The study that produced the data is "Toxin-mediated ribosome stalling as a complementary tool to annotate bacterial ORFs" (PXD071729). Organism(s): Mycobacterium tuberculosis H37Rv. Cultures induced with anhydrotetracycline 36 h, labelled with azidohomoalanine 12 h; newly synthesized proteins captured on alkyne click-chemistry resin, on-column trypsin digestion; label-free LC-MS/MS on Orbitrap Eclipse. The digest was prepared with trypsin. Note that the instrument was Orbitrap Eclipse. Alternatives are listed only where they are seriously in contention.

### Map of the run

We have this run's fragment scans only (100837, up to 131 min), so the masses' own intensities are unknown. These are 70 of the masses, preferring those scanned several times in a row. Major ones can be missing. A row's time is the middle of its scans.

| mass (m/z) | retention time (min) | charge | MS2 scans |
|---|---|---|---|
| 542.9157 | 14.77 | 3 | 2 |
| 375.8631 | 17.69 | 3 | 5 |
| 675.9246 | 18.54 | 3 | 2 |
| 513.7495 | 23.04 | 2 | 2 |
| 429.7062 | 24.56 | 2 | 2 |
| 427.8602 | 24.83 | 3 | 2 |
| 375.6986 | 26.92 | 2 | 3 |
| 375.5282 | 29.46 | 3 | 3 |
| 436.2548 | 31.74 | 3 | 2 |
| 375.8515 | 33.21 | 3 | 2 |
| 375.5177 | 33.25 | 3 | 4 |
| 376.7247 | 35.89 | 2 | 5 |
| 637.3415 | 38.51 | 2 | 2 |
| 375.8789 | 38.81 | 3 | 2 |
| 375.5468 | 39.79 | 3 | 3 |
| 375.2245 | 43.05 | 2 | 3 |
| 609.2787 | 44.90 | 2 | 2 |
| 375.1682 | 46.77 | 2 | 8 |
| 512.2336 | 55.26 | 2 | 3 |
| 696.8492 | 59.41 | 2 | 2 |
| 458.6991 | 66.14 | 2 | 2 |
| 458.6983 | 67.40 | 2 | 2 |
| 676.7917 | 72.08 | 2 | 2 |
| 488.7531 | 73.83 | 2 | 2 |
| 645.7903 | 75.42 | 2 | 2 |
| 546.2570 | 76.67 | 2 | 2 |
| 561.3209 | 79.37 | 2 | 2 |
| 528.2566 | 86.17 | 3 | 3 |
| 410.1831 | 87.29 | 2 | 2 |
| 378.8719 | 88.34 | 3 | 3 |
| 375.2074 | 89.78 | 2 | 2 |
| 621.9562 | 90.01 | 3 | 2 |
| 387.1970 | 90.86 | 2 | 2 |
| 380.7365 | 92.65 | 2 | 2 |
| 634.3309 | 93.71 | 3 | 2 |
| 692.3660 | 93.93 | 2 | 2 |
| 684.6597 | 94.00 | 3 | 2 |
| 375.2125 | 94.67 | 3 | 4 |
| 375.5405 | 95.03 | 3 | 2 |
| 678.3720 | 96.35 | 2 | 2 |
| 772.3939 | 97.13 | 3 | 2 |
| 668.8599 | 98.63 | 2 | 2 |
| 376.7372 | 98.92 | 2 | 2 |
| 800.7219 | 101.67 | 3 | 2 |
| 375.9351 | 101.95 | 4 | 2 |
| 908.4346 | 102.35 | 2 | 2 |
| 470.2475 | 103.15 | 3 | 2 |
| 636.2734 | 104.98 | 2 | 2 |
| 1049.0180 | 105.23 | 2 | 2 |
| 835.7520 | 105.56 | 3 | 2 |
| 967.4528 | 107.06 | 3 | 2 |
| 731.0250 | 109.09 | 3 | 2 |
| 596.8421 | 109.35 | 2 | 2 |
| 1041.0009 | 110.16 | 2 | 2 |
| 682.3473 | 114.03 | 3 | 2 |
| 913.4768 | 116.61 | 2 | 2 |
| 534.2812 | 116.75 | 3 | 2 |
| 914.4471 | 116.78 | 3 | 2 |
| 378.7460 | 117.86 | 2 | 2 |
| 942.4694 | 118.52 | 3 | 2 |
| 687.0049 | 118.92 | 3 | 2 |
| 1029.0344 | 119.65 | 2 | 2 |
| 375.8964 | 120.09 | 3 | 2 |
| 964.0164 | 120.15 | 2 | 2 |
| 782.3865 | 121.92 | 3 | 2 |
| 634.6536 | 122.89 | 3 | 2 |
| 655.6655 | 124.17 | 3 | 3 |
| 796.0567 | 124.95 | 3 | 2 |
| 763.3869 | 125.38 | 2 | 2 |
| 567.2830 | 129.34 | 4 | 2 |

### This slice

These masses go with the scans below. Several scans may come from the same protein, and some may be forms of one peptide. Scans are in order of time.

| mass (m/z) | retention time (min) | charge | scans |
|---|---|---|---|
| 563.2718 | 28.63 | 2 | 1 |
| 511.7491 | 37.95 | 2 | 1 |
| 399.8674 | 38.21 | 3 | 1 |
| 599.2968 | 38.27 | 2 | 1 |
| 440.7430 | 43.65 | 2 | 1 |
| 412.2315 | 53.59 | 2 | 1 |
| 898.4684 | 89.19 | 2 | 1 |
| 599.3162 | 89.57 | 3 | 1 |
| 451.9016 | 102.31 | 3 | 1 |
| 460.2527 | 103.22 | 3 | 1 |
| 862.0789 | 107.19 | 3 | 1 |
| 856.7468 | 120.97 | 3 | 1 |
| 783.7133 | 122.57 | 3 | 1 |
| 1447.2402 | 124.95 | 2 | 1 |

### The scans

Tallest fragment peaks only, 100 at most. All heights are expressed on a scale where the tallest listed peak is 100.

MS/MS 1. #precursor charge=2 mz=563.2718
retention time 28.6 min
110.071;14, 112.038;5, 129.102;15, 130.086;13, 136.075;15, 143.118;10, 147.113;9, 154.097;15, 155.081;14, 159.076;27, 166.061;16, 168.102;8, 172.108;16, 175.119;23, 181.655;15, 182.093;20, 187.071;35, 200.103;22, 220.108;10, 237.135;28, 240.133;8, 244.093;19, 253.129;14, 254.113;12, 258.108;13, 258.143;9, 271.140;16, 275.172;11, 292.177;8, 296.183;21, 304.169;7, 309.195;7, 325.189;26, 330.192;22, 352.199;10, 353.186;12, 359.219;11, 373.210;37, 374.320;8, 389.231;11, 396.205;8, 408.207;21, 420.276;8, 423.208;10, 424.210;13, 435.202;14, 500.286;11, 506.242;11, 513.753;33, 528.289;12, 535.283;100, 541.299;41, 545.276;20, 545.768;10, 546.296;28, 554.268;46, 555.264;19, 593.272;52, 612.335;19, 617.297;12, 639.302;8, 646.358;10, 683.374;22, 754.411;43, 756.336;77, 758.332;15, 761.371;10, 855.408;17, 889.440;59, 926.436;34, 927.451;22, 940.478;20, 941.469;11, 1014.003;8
ID: QAAVYSAC(+57.02)QK
Conf.: confident, 99%
From: FAD-containing monooxygenase EthA (ethA, P9WNF9)
Matched peaks:
| m/z | ion |
|---|---|
| 147.11 | y1 |
| 275.17 | y2 |
| 435.20 | y3 |
| 506.24 | y4 |
| 593.27 | y5 |
| 756.34 | y6 |
| 855.41 | y7 |
| 926.44 | y8 |
| 200.10 | b2 |
| 271.14 | b3 |
| 129.10 | y1-H2O |
| 130.09 | y1-NH3 |
| 258.14 | y2-NH3 |
| 182.09 | b2-H2O |
| 253.13 | b3-H2O |
| 254.11 | b3-NH3 |
| 352.20 | b4-H2O |
| 353.19 | b4-NH3 |
| 172.11 | a2 |
| 554.27 | p-H2O 2+ |
| 136.08 | imm Y |
Probable second peptide in the scan: DAGEAAAPAPEK, charge 2, m/z 563.77; its peaks: b2 187.07, b3 244.09, y3 373.21, y5 541.30, y6 612.34, y7 683.37, y8 754.41, y10 940.48

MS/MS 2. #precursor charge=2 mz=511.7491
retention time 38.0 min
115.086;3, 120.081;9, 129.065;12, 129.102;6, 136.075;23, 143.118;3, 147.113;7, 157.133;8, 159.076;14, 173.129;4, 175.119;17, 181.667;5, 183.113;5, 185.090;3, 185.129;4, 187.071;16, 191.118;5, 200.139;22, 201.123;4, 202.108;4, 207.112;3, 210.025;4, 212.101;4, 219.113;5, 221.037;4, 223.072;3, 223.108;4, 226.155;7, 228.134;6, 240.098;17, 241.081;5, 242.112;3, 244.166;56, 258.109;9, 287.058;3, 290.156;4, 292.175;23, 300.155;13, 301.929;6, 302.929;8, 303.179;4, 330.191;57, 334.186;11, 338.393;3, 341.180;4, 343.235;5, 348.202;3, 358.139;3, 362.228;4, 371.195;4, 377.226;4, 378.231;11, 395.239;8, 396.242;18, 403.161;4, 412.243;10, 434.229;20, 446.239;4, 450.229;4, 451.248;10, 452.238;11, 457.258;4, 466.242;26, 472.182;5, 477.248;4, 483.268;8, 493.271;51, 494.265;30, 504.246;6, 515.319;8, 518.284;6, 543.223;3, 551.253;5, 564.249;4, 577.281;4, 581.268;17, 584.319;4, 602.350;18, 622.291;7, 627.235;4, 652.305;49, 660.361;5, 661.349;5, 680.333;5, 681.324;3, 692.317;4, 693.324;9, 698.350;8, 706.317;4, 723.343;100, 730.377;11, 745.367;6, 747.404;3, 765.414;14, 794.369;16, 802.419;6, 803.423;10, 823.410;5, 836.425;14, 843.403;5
ID: DAIAADYQR
Conf.: confident, 99%
From: Valine--pyruvate aminotransferase (aspB, P96847)
Matched peaks:
| m/z | ion |
|---|---|
| 175.12 | y1 |
| 303.18 | y2 |
| 466.24 | y3 |
| 581.27 | y4 |
| 652.31 | y5 |
| 723.34 | y6 |
| 836.43 | y7 |
| 187.07 | b2 |
| 300.16 | b3 |
| 371.20 | b4 |
| 706.32 | y6-NH3 |
| 159.08 | a2 |
| 136.08 | imm Y |
Probable second peptide in the scan: EQYSATVPK, charge 2, m/z 511.76; its peaks: y1 147.11, y2 244.17, b2 258.11, y3 343.24, y5 515.32, y6 602.35, y7 765.41

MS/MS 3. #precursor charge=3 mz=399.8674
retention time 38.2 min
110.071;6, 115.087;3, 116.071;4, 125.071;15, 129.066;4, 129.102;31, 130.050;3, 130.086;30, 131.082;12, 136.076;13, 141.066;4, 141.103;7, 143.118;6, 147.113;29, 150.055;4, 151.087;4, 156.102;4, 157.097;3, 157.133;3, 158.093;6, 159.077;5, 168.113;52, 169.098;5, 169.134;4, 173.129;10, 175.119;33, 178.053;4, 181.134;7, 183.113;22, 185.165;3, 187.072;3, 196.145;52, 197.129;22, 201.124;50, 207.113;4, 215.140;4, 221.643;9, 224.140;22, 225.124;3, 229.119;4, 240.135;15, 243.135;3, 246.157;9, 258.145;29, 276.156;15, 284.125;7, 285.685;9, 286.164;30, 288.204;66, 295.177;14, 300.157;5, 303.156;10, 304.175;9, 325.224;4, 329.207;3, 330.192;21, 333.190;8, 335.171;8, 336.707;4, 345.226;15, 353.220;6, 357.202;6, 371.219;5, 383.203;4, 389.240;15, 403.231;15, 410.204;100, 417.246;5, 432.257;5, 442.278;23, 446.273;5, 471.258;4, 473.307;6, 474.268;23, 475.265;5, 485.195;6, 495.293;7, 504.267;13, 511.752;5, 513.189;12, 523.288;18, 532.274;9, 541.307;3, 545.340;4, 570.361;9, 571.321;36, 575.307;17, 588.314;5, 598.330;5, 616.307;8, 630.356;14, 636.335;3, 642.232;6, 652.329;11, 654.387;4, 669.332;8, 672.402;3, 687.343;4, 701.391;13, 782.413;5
ID: SAQELHDELR
Conf.: probable, 90%
From: Zinc uptake regulation protein (zur, P9WN85)
Matched peaks:
| m/z | ion |
|---|---|
| 175.12 | y1 |
| 288.20 | y2 |
| 417.25 | y3 |
| 532.27 | y4 |
| 669.33 | y5 |
| 335.17 | y5 2+ |
| 782.41 | y6 |
| 159.08 | b2 |
| 158.09 | y1-NH3 |
| 383.20 | y6-NH3 2+ |
| 511.75 | y8-NH3 2+ |
| 141.07 | b2-H2O |
| 131.08 | a2 |
| 110.07 | imm H |

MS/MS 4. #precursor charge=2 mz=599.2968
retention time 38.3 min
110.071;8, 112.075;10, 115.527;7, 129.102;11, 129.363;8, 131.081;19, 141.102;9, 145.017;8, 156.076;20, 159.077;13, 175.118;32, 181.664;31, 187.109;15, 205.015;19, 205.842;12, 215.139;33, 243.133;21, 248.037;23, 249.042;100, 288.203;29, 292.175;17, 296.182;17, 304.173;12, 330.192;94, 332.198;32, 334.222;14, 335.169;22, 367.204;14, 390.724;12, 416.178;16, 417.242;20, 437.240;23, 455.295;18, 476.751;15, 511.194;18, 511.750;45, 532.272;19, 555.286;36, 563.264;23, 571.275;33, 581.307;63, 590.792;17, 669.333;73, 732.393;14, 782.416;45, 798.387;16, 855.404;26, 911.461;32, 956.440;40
Same neutral mass as scan 3, in a different charge state and at about the same time. Shared peaks include scan 3's b2, y1, y2, y3, y4, y5, y5 2+ and y6.
ID: SAQELHDELR
Conf.: confident, 99%
From: Zinc uptake regulation protein (zur, P9WN85)
Matched peaks:
| m/z | ion |
|---|---|
| 175.12 | y1 |
| 288.20 | y2 |
| 417.24 | y3 |
| 532.27 | y4 |
| 669.33 | y5 |
| 335.17 | y5 2+ |
| 782.42 | y6 |
| 911.46 | y7 |
| 159.08 | b2 |
| 416.18 | b4 |
| 511.75 | y8-NH3 2+ |
| 131.08 | a2 |
| 110.07 | imm H |

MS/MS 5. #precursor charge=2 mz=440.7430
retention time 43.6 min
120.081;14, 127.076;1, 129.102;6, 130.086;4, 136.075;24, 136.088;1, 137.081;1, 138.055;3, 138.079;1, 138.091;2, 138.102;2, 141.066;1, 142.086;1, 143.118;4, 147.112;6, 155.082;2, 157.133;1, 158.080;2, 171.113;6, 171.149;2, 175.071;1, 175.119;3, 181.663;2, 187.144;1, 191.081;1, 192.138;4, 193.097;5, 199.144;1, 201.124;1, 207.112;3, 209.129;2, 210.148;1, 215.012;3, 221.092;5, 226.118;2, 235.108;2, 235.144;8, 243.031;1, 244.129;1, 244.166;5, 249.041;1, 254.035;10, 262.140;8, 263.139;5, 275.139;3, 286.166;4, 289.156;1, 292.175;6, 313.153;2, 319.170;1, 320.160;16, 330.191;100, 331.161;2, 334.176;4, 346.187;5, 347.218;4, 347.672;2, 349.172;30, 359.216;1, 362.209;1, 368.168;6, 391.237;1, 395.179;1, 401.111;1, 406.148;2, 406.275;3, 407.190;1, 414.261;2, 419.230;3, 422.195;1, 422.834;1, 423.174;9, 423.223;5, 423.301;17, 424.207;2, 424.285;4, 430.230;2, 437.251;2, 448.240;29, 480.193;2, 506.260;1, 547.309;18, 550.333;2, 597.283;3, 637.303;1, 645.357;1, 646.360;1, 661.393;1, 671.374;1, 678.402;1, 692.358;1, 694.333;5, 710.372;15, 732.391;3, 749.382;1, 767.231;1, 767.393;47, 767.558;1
ID: IGYVVSDK
Conf.: confident, 99%
From: Small ribosomal subunit protein uS17 (rpsQ, P9WH51)
Matched peaks:
| m/z | ion |
|---|---|
| 147.11 | y1 |
| 262.14 | y2 |
| 349.17 | y3 |
| 448.24 | y4 |
| 547.31 | y5 |
| 710.37 | y6 |
| 767.39 | y7 |
| 171.11 | b2 |
| 334.18 | b3 |
| 129.10 | y1-H2O |
| 130.09 | y1-NH3 |
| 244.13 | y2-H2O |
| 331.16 | y3-H2O |
| 430.23 | y4-H2O |
| 692.36 | y6-H2O |
| 749.38 | y7-H2O |
| 143.12 | a2 |
| 320.16 | int. GYV |
| 362.21 | int. YVV |
| 419.23 | int. GYVV |
| 136.08 | imm Y |
| 137.08 | imm Y M+1 |

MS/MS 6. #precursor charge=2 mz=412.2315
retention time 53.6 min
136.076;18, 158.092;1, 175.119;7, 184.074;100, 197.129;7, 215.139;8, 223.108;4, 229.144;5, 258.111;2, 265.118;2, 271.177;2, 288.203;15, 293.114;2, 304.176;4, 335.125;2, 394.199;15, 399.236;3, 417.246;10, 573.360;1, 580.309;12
ID: SYAILEK
Conf.: possible, 60%
From: FAD-containing monooxygenase EthA (ethA, P9WNF9), if the peptide is right
Matched peaks:
| m/z | ion |
|---|---|
| 573.36 | y5 |
| 223.11 | a2 |
| 136.08 | imm Y |

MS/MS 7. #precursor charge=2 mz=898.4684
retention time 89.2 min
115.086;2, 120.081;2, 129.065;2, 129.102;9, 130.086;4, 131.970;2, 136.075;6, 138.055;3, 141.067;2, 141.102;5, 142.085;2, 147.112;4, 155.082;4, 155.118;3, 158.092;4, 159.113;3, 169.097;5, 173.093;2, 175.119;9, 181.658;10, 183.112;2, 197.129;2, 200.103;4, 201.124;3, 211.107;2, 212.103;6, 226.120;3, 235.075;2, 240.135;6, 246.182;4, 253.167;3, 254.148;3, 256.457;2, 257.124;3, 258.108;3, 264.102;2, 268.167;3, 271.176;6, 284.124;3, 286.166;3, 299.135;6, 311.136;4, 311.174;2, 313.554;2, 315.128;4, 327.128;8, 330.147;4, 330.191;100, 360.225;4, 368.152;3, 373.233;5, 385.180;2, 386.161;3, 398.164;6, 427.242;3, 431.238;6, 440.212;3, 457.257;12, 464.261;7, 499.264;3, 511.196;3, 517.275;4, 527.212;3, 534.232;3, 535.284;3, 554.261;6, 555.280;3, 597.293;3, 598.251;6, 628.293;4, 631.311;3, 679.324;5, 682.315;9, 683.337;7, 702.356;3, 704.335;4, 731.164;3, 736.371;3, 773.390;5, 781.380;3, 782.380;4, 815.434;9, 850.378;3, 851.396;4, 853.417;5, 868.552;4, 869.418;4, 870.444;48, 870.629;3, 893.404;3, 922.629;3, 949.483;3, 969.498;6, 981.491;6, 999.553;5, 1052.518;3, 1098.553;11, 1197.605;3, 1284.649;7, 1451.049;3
ID: KAAPNDAEAIGAANAANVK
Conf.: probable, 90%
From: Small ribosomal subunit protein uS17 (rpsQ, P9WH51)
Matched peaks:
| m/z | ion |
|---|---|
| 147.11 | y1 |
| 246.18 | y2 |
| 360.23 | y3 |
| 815.43 | y9 |
| 999.55 | y11 |
| 271.18 | b3 |
| 597.29 | b6 |
| 981.49 | b10 |
| 555.28 | b12 2+ |
| 683.34 | b15 2+ |
| 129.10 | y1-H2O |
| 130.09 | y1-NH3 |
| 183.11 | b2-NH3 |
| 253.17 | b3-H2O |
| 254.15 | b3-NH3 |
| 464.26 | b5-H2O |
| 851.40 | b9-NH3 |
Probable second peptide in the scan: AGAVEAEPAAGAGEQVSVEVPAAAENAAR, charge 3, m/z 898.11; its peaks: b2 129.07, y1 175.12, b3 200.10, y4 431.24, b7 628.29, y6 631.31, y8 773.39, y9 870.44, y11 1098.55, y13 1284.65

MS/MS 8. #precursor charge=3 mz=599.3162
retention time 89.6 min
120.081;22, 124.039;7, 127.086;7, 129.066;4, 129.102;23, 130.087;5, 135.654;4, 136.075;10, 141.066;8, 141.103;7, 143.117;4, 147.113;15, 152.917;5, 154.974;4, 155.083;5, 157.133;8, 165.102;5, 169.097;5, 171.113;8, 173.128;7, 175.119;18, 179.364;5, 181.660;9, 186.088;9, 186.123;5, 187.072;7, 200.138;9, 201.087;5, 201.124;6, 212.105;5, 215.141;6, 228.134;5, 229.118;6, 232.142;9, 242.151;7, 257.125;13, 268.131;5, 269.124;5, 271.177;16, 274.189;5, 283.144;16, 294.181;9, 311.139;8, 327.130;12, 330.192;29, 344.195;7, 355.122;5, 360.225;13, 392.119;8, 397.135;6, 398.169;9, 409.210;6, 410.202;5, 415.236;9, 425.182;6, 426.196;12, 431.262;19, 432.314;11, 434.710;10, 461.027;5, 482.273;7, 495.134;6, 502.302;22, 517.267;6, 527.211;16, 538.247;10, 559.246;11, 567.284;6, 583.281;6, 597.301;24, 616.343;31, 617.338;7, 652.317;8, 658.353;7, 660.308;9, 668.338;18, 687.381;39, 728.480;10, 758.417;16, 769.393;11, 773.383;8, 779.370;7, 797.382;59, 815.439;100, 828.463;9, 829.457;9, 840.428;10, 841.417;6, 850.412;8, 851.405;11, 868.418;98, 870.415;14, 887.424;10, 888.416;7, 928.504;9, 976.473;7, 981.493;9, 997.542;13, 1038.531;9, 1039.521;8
Same neutral mass as scan 7, at another charge and at about the same time. Shared peaks include that scan's b3, b6, y1, y3 and y9.
ID: KAAPNDAEAIGAANAANVK
Conf.: confident, 99%
From: Small ribosomal subunit protein uS17 (rpsQ, P9WH51)
Matched peaks:
| m/z | ion |
|---|---|
| 147.11 | y1 |
| 360.23 | y3 |
| 431.26 | y4 |
| 502.30 | y5 |
| 616.34 | y6 |
| 687.38 | y7 |
| 344.20 | y7 2+ |
| 758.42 | y8 |
| 815.44 | y9 |
| 200.14 | b2 |
| 271.18 | b3 |
| 482.27 | b5 |
| 597.30 | b6 |
| 668.34 | b7 |
| 797.38 | b8 |
| 868.42 | b9 |
| 434.71 | b9 2+ |
| 1038.53 | b11 |
| 129.10 | y1-H2O |
| 130.09 | y1-NH3 |
| 127.09 | b3-H2O 2+ |
| 779.37 | b8-H2O |
| 850.41 | b9-H2O |
| 426.20 | b9-NH3 2+ |
| 840.43 | a9 |
| 129.07 | int. GA |
| 141.10 | int. AP-CO |
| 143.12 | int. IG-CO |
| 169.10 | int. AP |
| 171.11 | int. IG |
| 186.09 | int. AN |
| 187.07 | int. DA |
| 201.09 | int. AE |
| 212.11 | int. PN |
| 242.15 | int. AIG |
| 257.13 | int. AAN |
| 327.13 | int. PND |
| 398.17 | int. APND |
| 527.21 | int. PNDAE |

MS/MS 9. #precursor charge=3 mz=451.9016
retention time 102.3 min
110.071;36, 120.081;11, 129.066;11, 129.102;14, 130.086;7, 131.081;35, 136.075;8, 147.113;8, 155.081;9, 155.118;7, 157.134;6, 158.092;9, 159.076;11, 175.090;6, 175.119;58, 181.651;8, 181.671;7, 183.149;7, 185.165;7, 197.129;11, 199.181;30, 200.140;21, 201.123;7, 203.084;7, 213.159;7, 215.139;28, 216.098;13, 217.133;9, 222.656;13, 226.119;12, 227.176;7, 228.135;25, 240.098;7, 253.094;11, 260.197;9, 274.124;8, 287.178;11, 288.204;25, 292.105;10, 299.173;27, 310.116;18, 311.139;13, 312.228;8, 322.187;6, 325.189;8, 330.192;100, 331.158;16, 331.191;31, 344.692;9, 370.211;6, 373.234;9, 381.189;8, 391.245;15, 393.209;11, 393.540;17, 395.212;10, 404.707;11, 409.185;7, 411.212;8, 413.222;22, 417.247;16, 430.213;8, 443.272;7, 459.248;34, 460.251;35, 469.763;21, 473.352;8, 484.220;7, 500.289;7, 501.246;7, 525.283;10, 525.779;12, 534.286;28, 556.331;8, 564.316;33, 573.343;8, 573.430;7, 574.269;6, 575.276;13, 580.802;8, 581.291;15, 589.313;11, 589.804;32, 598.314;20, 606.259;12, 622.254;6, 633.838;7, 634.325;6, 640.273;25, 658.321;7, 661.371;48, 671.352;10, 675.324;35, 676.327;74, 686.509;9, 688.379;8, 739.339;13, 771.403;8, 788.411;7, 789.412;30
Relative to scan 3, the neutral mass is about 156.10 Da heavier. Shared peaks include scan 3's b2 and y1. Moved by the same mass, divided by the ion's charge: that scan's y3 to 573.34 (y4 here), y4 to 688.38 (y5 here), y5 2+ to 413.22 (y6 2+ here).
ID: SAQELHDELRR
Conf.: confident, 99%
From: Zinc uptake regulation protein (zur, P9WN85)
Matched peaks:
| m/z | ion |
|---|---|
| 175.12 | y1 |
| 222.66 | y3 2+ |
| 573.34 | y4 |
| 287.18 | y4 2+ |
| 688.38 | y5 |
| 344.69 | y5 2+ |
| 413.22 | y6 2+ |
| 469.76 | y7 2+ |
| 534.29 | y8 2+ |
| 598.31 | y9 2+ |
| 633.84 | y10 2+ |
| 159.08 | b2 |
| 158.09 | y1-NH3 |
| 671.35 | y5-NH3 |
| 404.71 | y6-NH3 2+ |
| 525.28 | y8-H2O 2+ |
| 525.78 | y8-NH3 2+ |
| 589.31 | y9-H2O 2+ |
| 589.80 | y9-NH3 2+ |
| 581.29 | b10-H2O 2+ |
| 131.08 | a2 |
| 110.07 | imm H |

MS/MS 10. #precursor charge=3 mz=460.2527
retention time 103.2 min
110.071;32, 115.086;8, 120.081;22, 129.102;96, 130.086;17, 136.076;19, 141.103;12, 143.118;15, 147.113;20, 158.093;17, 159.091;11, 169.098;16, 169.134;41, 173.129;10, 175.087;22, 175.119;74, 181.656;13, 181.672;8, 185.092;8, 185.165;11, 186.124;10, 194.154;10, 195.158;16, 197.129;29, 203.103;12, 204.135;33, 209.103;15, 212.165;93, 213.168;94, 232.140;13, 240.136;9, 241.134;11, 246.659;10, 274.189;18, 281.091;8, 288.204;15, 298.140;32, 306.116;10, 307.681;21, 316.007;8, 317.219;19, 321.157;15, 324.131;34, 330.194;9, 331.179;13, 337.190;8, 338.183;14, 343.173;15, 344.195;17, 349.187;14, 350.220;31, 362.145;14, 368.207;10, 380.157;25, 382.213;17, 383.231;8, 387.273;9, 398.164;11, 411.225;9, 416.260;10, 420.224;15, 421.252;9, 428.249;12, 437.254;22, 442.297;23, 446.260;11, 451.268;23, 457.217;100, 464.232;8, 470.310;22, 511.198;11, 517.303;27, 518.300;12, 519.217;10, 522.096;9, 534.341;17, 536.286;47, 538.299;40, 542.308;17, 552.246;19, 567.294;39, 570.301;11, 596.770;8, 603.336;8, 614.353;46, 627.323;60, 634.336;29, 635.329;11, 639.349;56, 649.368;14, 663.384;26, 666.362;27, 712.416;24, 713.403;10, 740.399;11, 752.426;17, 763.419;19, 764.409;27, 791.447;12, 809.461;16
ID: RGENIGLTTVYR
Conf.: confident, 99%
From: Zinc uptake regulation protein (zur, P9WN85)
Matched peaks:
| m/z | ion |
|---|---|
| 175.12 | y1 |
| 338.18 | y2 |
| 437.25 | y3 |
| 538.30 | y4 |
| 639.35 | y5 |
| 752.43 | y6 |
| 809.46 | y7 |
| 343.17 | b3 |
| 457.22 | b4 |
| 570.30 | b5 |
| 627.32 | b6 |
| 158.09 | y1-NH3 |
| 321.16 | y2-NH3 |
| 420.22 | y3-NH3 |
| 368.21 | y6-NH3 2+ |
| 791.45 | y7-H2O |
| 542.31 | a5 |
| 136.08 | imm Y |
Probable second peptide in the scan: VIHADIDPAEIGK, charge 3, m/z 459.92; its peaks: y1 147.11, y2 204.14, y3 317.22, b3 350.22, y4 446.26, y5 517.30, b5 536.29, y6 614.35, b6 649.37

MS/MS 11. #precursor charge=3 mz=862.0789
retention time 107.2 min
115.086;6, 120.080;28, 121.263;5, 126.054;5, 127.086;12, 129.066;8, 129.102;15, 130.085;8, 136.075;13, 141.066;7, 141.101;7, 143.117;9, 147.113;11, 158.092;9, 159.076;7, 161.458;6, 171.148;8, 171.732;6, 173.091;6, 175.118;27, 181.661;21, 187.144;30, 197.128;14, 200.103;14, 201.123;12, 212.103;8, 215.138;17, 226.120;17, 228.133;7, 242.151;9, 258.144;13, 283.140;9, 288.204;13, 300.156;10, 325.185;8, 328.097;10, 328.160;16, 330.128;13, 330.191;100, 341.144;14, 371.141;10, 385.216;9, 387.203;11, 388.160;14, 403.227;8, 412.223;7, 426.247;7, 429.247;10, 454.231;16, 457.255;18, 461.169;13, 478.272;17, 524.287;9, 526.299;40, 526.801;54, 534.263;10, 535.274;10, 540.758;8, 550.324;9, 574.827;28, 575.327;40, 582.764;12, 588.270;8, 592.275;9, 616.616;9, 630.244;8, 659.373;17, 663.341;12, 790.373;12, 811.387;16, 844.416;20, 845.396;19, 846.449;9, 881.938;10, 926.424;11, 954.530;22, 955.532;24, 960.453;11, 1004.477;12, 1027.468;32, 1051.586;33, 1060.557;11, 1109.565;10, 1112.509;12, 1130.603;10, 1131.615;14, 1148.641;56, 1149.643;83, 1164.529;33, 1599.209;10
ID: TLQSM(+15.99)ASSGLVDTLHTDTGESVYR
Conf.: probable, 90%
From: Zinc uptake regulation protein (zur, P9WN85)
Matched peaks:
| m/z | ion |
|---|---|
| 175.12 | y1 |
| 524.29 | y4 |
| 811.39 | y7 |
| 926.42 | y8 |
| 1027.47 | y9 |
| 1164.53 | y10 |
| 582.76 | y10 2+ |
| 881.94 | y16 2+ |
| 1004.48 | y19 2+ |
| 215.14 | b2 |
| 158.09 | y1-NH3 |
| 844.42 | y15-H2O 2+ |
| 960.45 | y18-NH3 2+ |
| 1112.51 | y21-H2O 2+ |
| 197.13 | b2-H2O |
| 325.19 | b3-H2O |
| 412.22 | b4-H2O |
| 187.14 | a2 |
| 258.14 | int. SGL |
| 136.08 | imm Y |

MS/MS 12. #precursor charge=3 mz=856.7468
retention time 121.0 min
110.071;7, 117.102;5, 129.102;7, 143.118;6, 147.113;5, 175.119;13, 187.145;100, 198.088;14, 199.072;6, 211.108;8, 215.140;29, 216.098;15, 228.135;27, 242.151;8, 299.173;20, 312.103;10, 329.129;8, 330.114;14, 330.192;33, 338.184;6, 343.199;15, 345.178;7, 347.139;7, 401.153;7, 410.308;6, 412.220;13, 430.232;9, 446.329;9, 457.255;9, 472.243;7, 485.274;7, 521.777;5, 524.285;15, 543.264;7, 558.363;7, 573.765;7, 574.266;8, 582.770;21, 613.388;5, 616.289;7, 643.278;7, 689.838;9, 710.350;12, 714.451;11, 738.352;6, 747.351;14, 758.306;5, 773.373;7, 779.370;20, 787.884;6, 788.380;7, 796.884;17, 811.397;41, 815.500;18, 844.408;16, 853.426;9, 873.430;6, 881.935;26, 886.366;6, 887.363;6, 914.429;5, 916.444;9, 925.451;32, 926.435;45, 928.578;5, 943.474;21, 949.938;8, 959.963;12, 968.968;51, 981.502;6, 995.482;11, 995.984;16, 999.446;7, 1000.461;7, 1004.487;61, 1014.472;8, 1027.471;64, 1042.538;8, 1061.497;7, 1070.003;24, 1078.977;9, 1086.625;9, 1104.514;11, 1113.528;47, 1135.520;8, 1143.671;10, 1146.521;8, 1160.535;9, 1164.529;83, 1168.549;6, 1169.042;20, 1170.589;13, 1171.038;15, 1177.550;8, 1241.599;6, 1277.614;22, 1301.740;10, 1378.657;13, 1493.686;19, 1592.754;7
Relative to scan 11, the neutral mass is about 16.00 Da lighter. Recurring here: that scan's y1, y4, y7, y9, y10, y10 2+, y16 2+ and y19 2+.
ID: TLQSMASSGLVDTLHTDTGESVYR
Conf.: confident, 99%
From: Zinc uptake regulation protein (zur, P9WN85)
Matched peaks:
| m/z | ion |
|---|---|
| 175.12 | y1 |
| 338.18 | y2 |
| 524.29 | y4 |
| 710.35 | y6 |
| 811.40 | y7 |
| 1027.47 | y9 |
| 1164.53 | y10 |
| 582.77 | y10 2+ |
| 1277.61 | y11 |
| 1378.66 | y12 |
| 689.84 | y12 2+ |
| 1493.69 | y13 |
| 747.35 | y13 2+ |
| 1592.75 | y14 |
| 796.88 | y14 2+ |
| 853.43 | y15 2+ |
| 881.94 | y16 2+ |
| 925.45 | y17 2+ |
| 968.97 | y18 2+ |
| 1004.49 | y19 2+ |
| 1070.00 | y20 2+ |
| 1113.53 | y21 2+ |
| 1177.55 | y22 2+ |
| 215.14 | b2 |
| 343.20 | b3 |
| 430.23 | b4 |
| 1146.52 | y10-H2O |
| 573.77 | y10-H2O 2+ |
| 738.35 | y13-H2O 2+ |
| 787.88 | y14-H2O 2+ |
| 873.43 | y16-NH3 2+ |
| 916.44 | y17-H2O 2+ |
| 959.96 | y18-H2O 2+ |
| 995.48 | y19-H2O 2+ |
| 995.98 | y19-NH3 2+ |
| 1061.50 | y20-NH3 2+ |
| 1104.51 | y21-H2O 2+ |
| 1168.55 | y22-H2O 2+ |
| 1169.04 | y22-NH3 2+ |
| 412.22 | b4-H2O |
| 543.26 | b5-H2O |
| 949.94 | b19-NH3 2+ |
| 1014.47 | b20-NH3 2+ |
| 187.15 | a2 |
| 198.09 | int. QS-H2O |
| 216.10 | int. QS |
| 242.15 | int. LQ |
| 329.13 | int. QSM-H2O |
| 345.18 | int. SSGL |
| 347.14 | int. QSM |
| 110.07 | imm H |
| 574.27 | y10-H2O 2+ M+1 |
| 788.38 | y14-H2O 2+ M+1 |
Probable second peptide in the scan: DTDGKVDIVVAGVGTGGTITGVAQVIK, charge 3, m/z 857.47; its peaks: y1 147.11, y5 558.36, y7 714.45, y8 815.50, b8 844.41, b9 943.47, b10 1042.54, y12 1143.67, y14 1301.74

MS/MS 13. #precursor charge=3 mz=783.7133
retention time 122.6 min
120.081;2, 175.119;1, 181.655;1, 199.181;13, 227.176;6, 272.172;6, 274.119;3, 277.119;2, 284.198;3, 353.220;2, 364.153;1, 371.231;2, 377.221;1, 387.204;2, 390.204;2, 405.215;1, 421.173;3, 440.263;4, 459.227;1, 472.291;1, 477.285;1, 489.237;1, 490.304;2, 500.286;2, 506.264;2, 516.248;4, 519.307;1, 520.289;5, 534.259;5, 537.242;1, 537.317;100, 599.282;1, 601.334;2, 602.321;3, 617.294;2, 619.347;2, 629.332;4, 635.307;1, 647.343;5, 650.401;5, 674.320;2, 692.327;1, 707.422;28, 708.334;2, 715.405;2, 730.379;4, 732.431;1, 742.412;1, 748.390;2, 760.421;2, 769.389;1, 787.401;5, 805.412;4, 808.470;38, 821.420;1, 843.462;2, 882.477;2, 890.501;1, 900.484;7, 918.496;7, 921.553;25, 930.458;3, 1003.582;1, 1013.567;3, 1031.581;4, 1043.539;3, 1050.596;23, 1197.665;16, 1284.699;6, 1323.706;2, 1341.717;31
ID: SLLTRDEDLPSGDELGAEFER
Conf.: probable, 90%
From: Conserved alanine and leucine rich protein (Rv2714, I6YA29)
Matched peaks:
| m/z | ion |
|---|---|
| 175.12 | y1 |
| 708.33 | y6 |
| 821.42 | y7 |
| 930.46 | b8 |
| 1043.54 | b9 |
| 120.08 | imm F |
Probable second peptide in the scan: LLGSFELTGIPPAPR, charge 2, m/z 784.45; its peaks: b2 227.18, y2 272.17, b3 284.20, b4 371.23, y4 440.26, y5 537.32, b6 647.34, y6 650.40, y7 707.42, y8 808.47, b9 918.50, y9 921.55, b10 1031.58, y10 1050.60, y11 1197.67, y12 1284.70, y13 1341.72

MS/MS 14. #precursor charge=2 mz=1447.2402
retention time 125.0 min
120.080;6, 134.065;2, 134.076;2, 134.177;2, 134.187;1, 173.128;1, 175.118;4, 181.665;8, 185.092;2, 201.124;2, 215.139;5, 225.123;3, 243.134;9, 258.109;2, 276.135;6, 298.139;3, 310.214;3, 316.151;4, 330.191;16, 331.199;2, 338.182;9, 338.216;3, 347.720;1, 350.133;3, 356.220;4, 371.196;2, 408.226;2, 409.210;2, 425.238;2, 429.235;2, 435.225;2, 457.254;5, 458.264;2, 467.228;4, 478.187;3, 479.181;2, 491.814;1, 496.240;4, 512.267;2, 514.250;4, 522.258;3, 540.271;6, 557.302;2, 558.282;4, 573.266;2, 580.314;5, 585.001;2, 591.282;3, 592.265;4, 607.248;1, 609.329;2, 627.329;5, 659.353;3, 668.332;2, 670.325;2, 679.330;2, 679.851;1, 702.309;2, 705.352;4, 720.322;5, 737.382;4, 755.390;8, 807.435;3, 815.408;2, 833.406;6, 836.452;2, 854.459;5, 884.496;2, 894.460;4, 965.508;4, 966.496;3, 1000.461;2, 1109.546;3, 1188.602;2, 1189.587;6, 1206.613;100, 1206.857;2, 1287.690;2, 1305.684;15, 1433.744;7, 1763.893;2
ID: ELISDFQPSISEIQVPGSASNLLEYR selected as M+1
Conf.: confident, 99%
From: Conserved alanine and leucine rich protein (Rv2714, I6YA29)
Matched peaks:
| m/z | ion |
|---|---|
| 175.12 | y1 |
| 338.18 | y2 |
| 467.23 | y3 |
| 580.31 | y4 |
| 807.44 | y6 |
| 894.46 | y7 |
| 965.51 | y8 |
| 1109.55 | y10 |
| 1206.61 | y11 |
| 1305.68 | y12 |
| 1433.74 | y13 |
| 243.13 | b2 |
| 356.22 | b3 |
| 558.28 | b5 |
| 705.35 | b6 |
| 833.41 | b7 |
| 1188.60 | y11-H2O |
| 1189.59 | y11-NH3 |
| 1287.69 | y12-H2O |
| 225.12 | b2-H2O |
| 425.24 | b4-H2O |
| 540.27 | b5-H2O |
| 815.41 | b7-H2O |
| 1000.46 | b9-NH3 |
| 215.14 | a2 |
| 173.13 | int. IS-CO |
| 185.09 | int. PS |
| 201.12 | int. IS |
| 276.14 | int. FQ |
| 298.14 | int. ISD-H2O |
| 316.15 | int. ISD |
| 350.13 | int. SDF |
| 371.20 | int. EIQ |
| 429.24 | int. LISD |
| 514.25 | int. PSISE |
| 120.08 | imm F |

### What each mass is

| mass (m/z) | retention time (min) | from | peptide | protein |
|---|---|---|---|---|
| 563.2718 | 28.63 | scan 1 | QAAVYSAC(+57.02)QK | ethA |
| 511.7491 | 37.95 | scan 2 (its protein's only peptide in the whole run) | DAIAADYQR | aspB (rests on one peptide) |
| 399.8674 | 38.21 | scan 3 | SAQELHDELR | zur |
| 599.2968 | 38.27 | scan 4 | SAQELHDELR | zur |
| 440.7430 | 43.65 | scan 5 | IGYVVSDK | rpsQ |
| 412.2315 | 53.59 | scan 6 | SYAILEK (uncertain) | ethA, if the peptide is right |
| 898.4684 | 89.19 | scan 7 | KAAPNDAEAIGAANAANVK | rpsQ |
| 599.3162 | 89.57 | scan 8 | KAAPNDAEAIGAANAANVK | rpsQ |
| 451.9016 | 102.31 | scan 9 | SAQELHDELRR | zur |
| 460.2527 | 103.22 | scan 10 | RGENIGLTTVYR | zur |
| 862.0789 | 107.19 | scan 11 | TLQSM(+15.99)ASSGLVDTLHTDTGESVYR | zur |
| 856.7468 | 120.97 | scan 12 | TLQSMASSGLVDTLHTDTGESVYR | zur |
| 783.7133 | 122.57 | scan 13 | SLLTRDEDLPSGDELGAEFER | Conserved alanine and leucine rich protein (I6YA29) |
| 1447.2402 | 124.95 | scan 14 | ELISDFQPSISEIQVPGSASNLLEYR selected as M+1 | Conserved alanine and leucine rich protein (I6YA29) |

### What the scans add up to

- Scans 3, 4, 9, 10, 11 and 12: 4 peptides of Zinc uptake regulation protein (zur, P9WN85). These scans cover residues 27-73 of its 130 residues.
- Scans 5, 7 and 8: 2 peptides of Small ribosomal subunit protein uS17 (rpsQ, P9WH51). These scans cover residues 24-42 and 61-68 of its 135 residues.
- Scans 13 and 14: 2 peptides of Conserved alanine and leucine rich protein (Rv2714, I6YA29). These scans cover residues 173-198 and 289-309 of its 324 residues.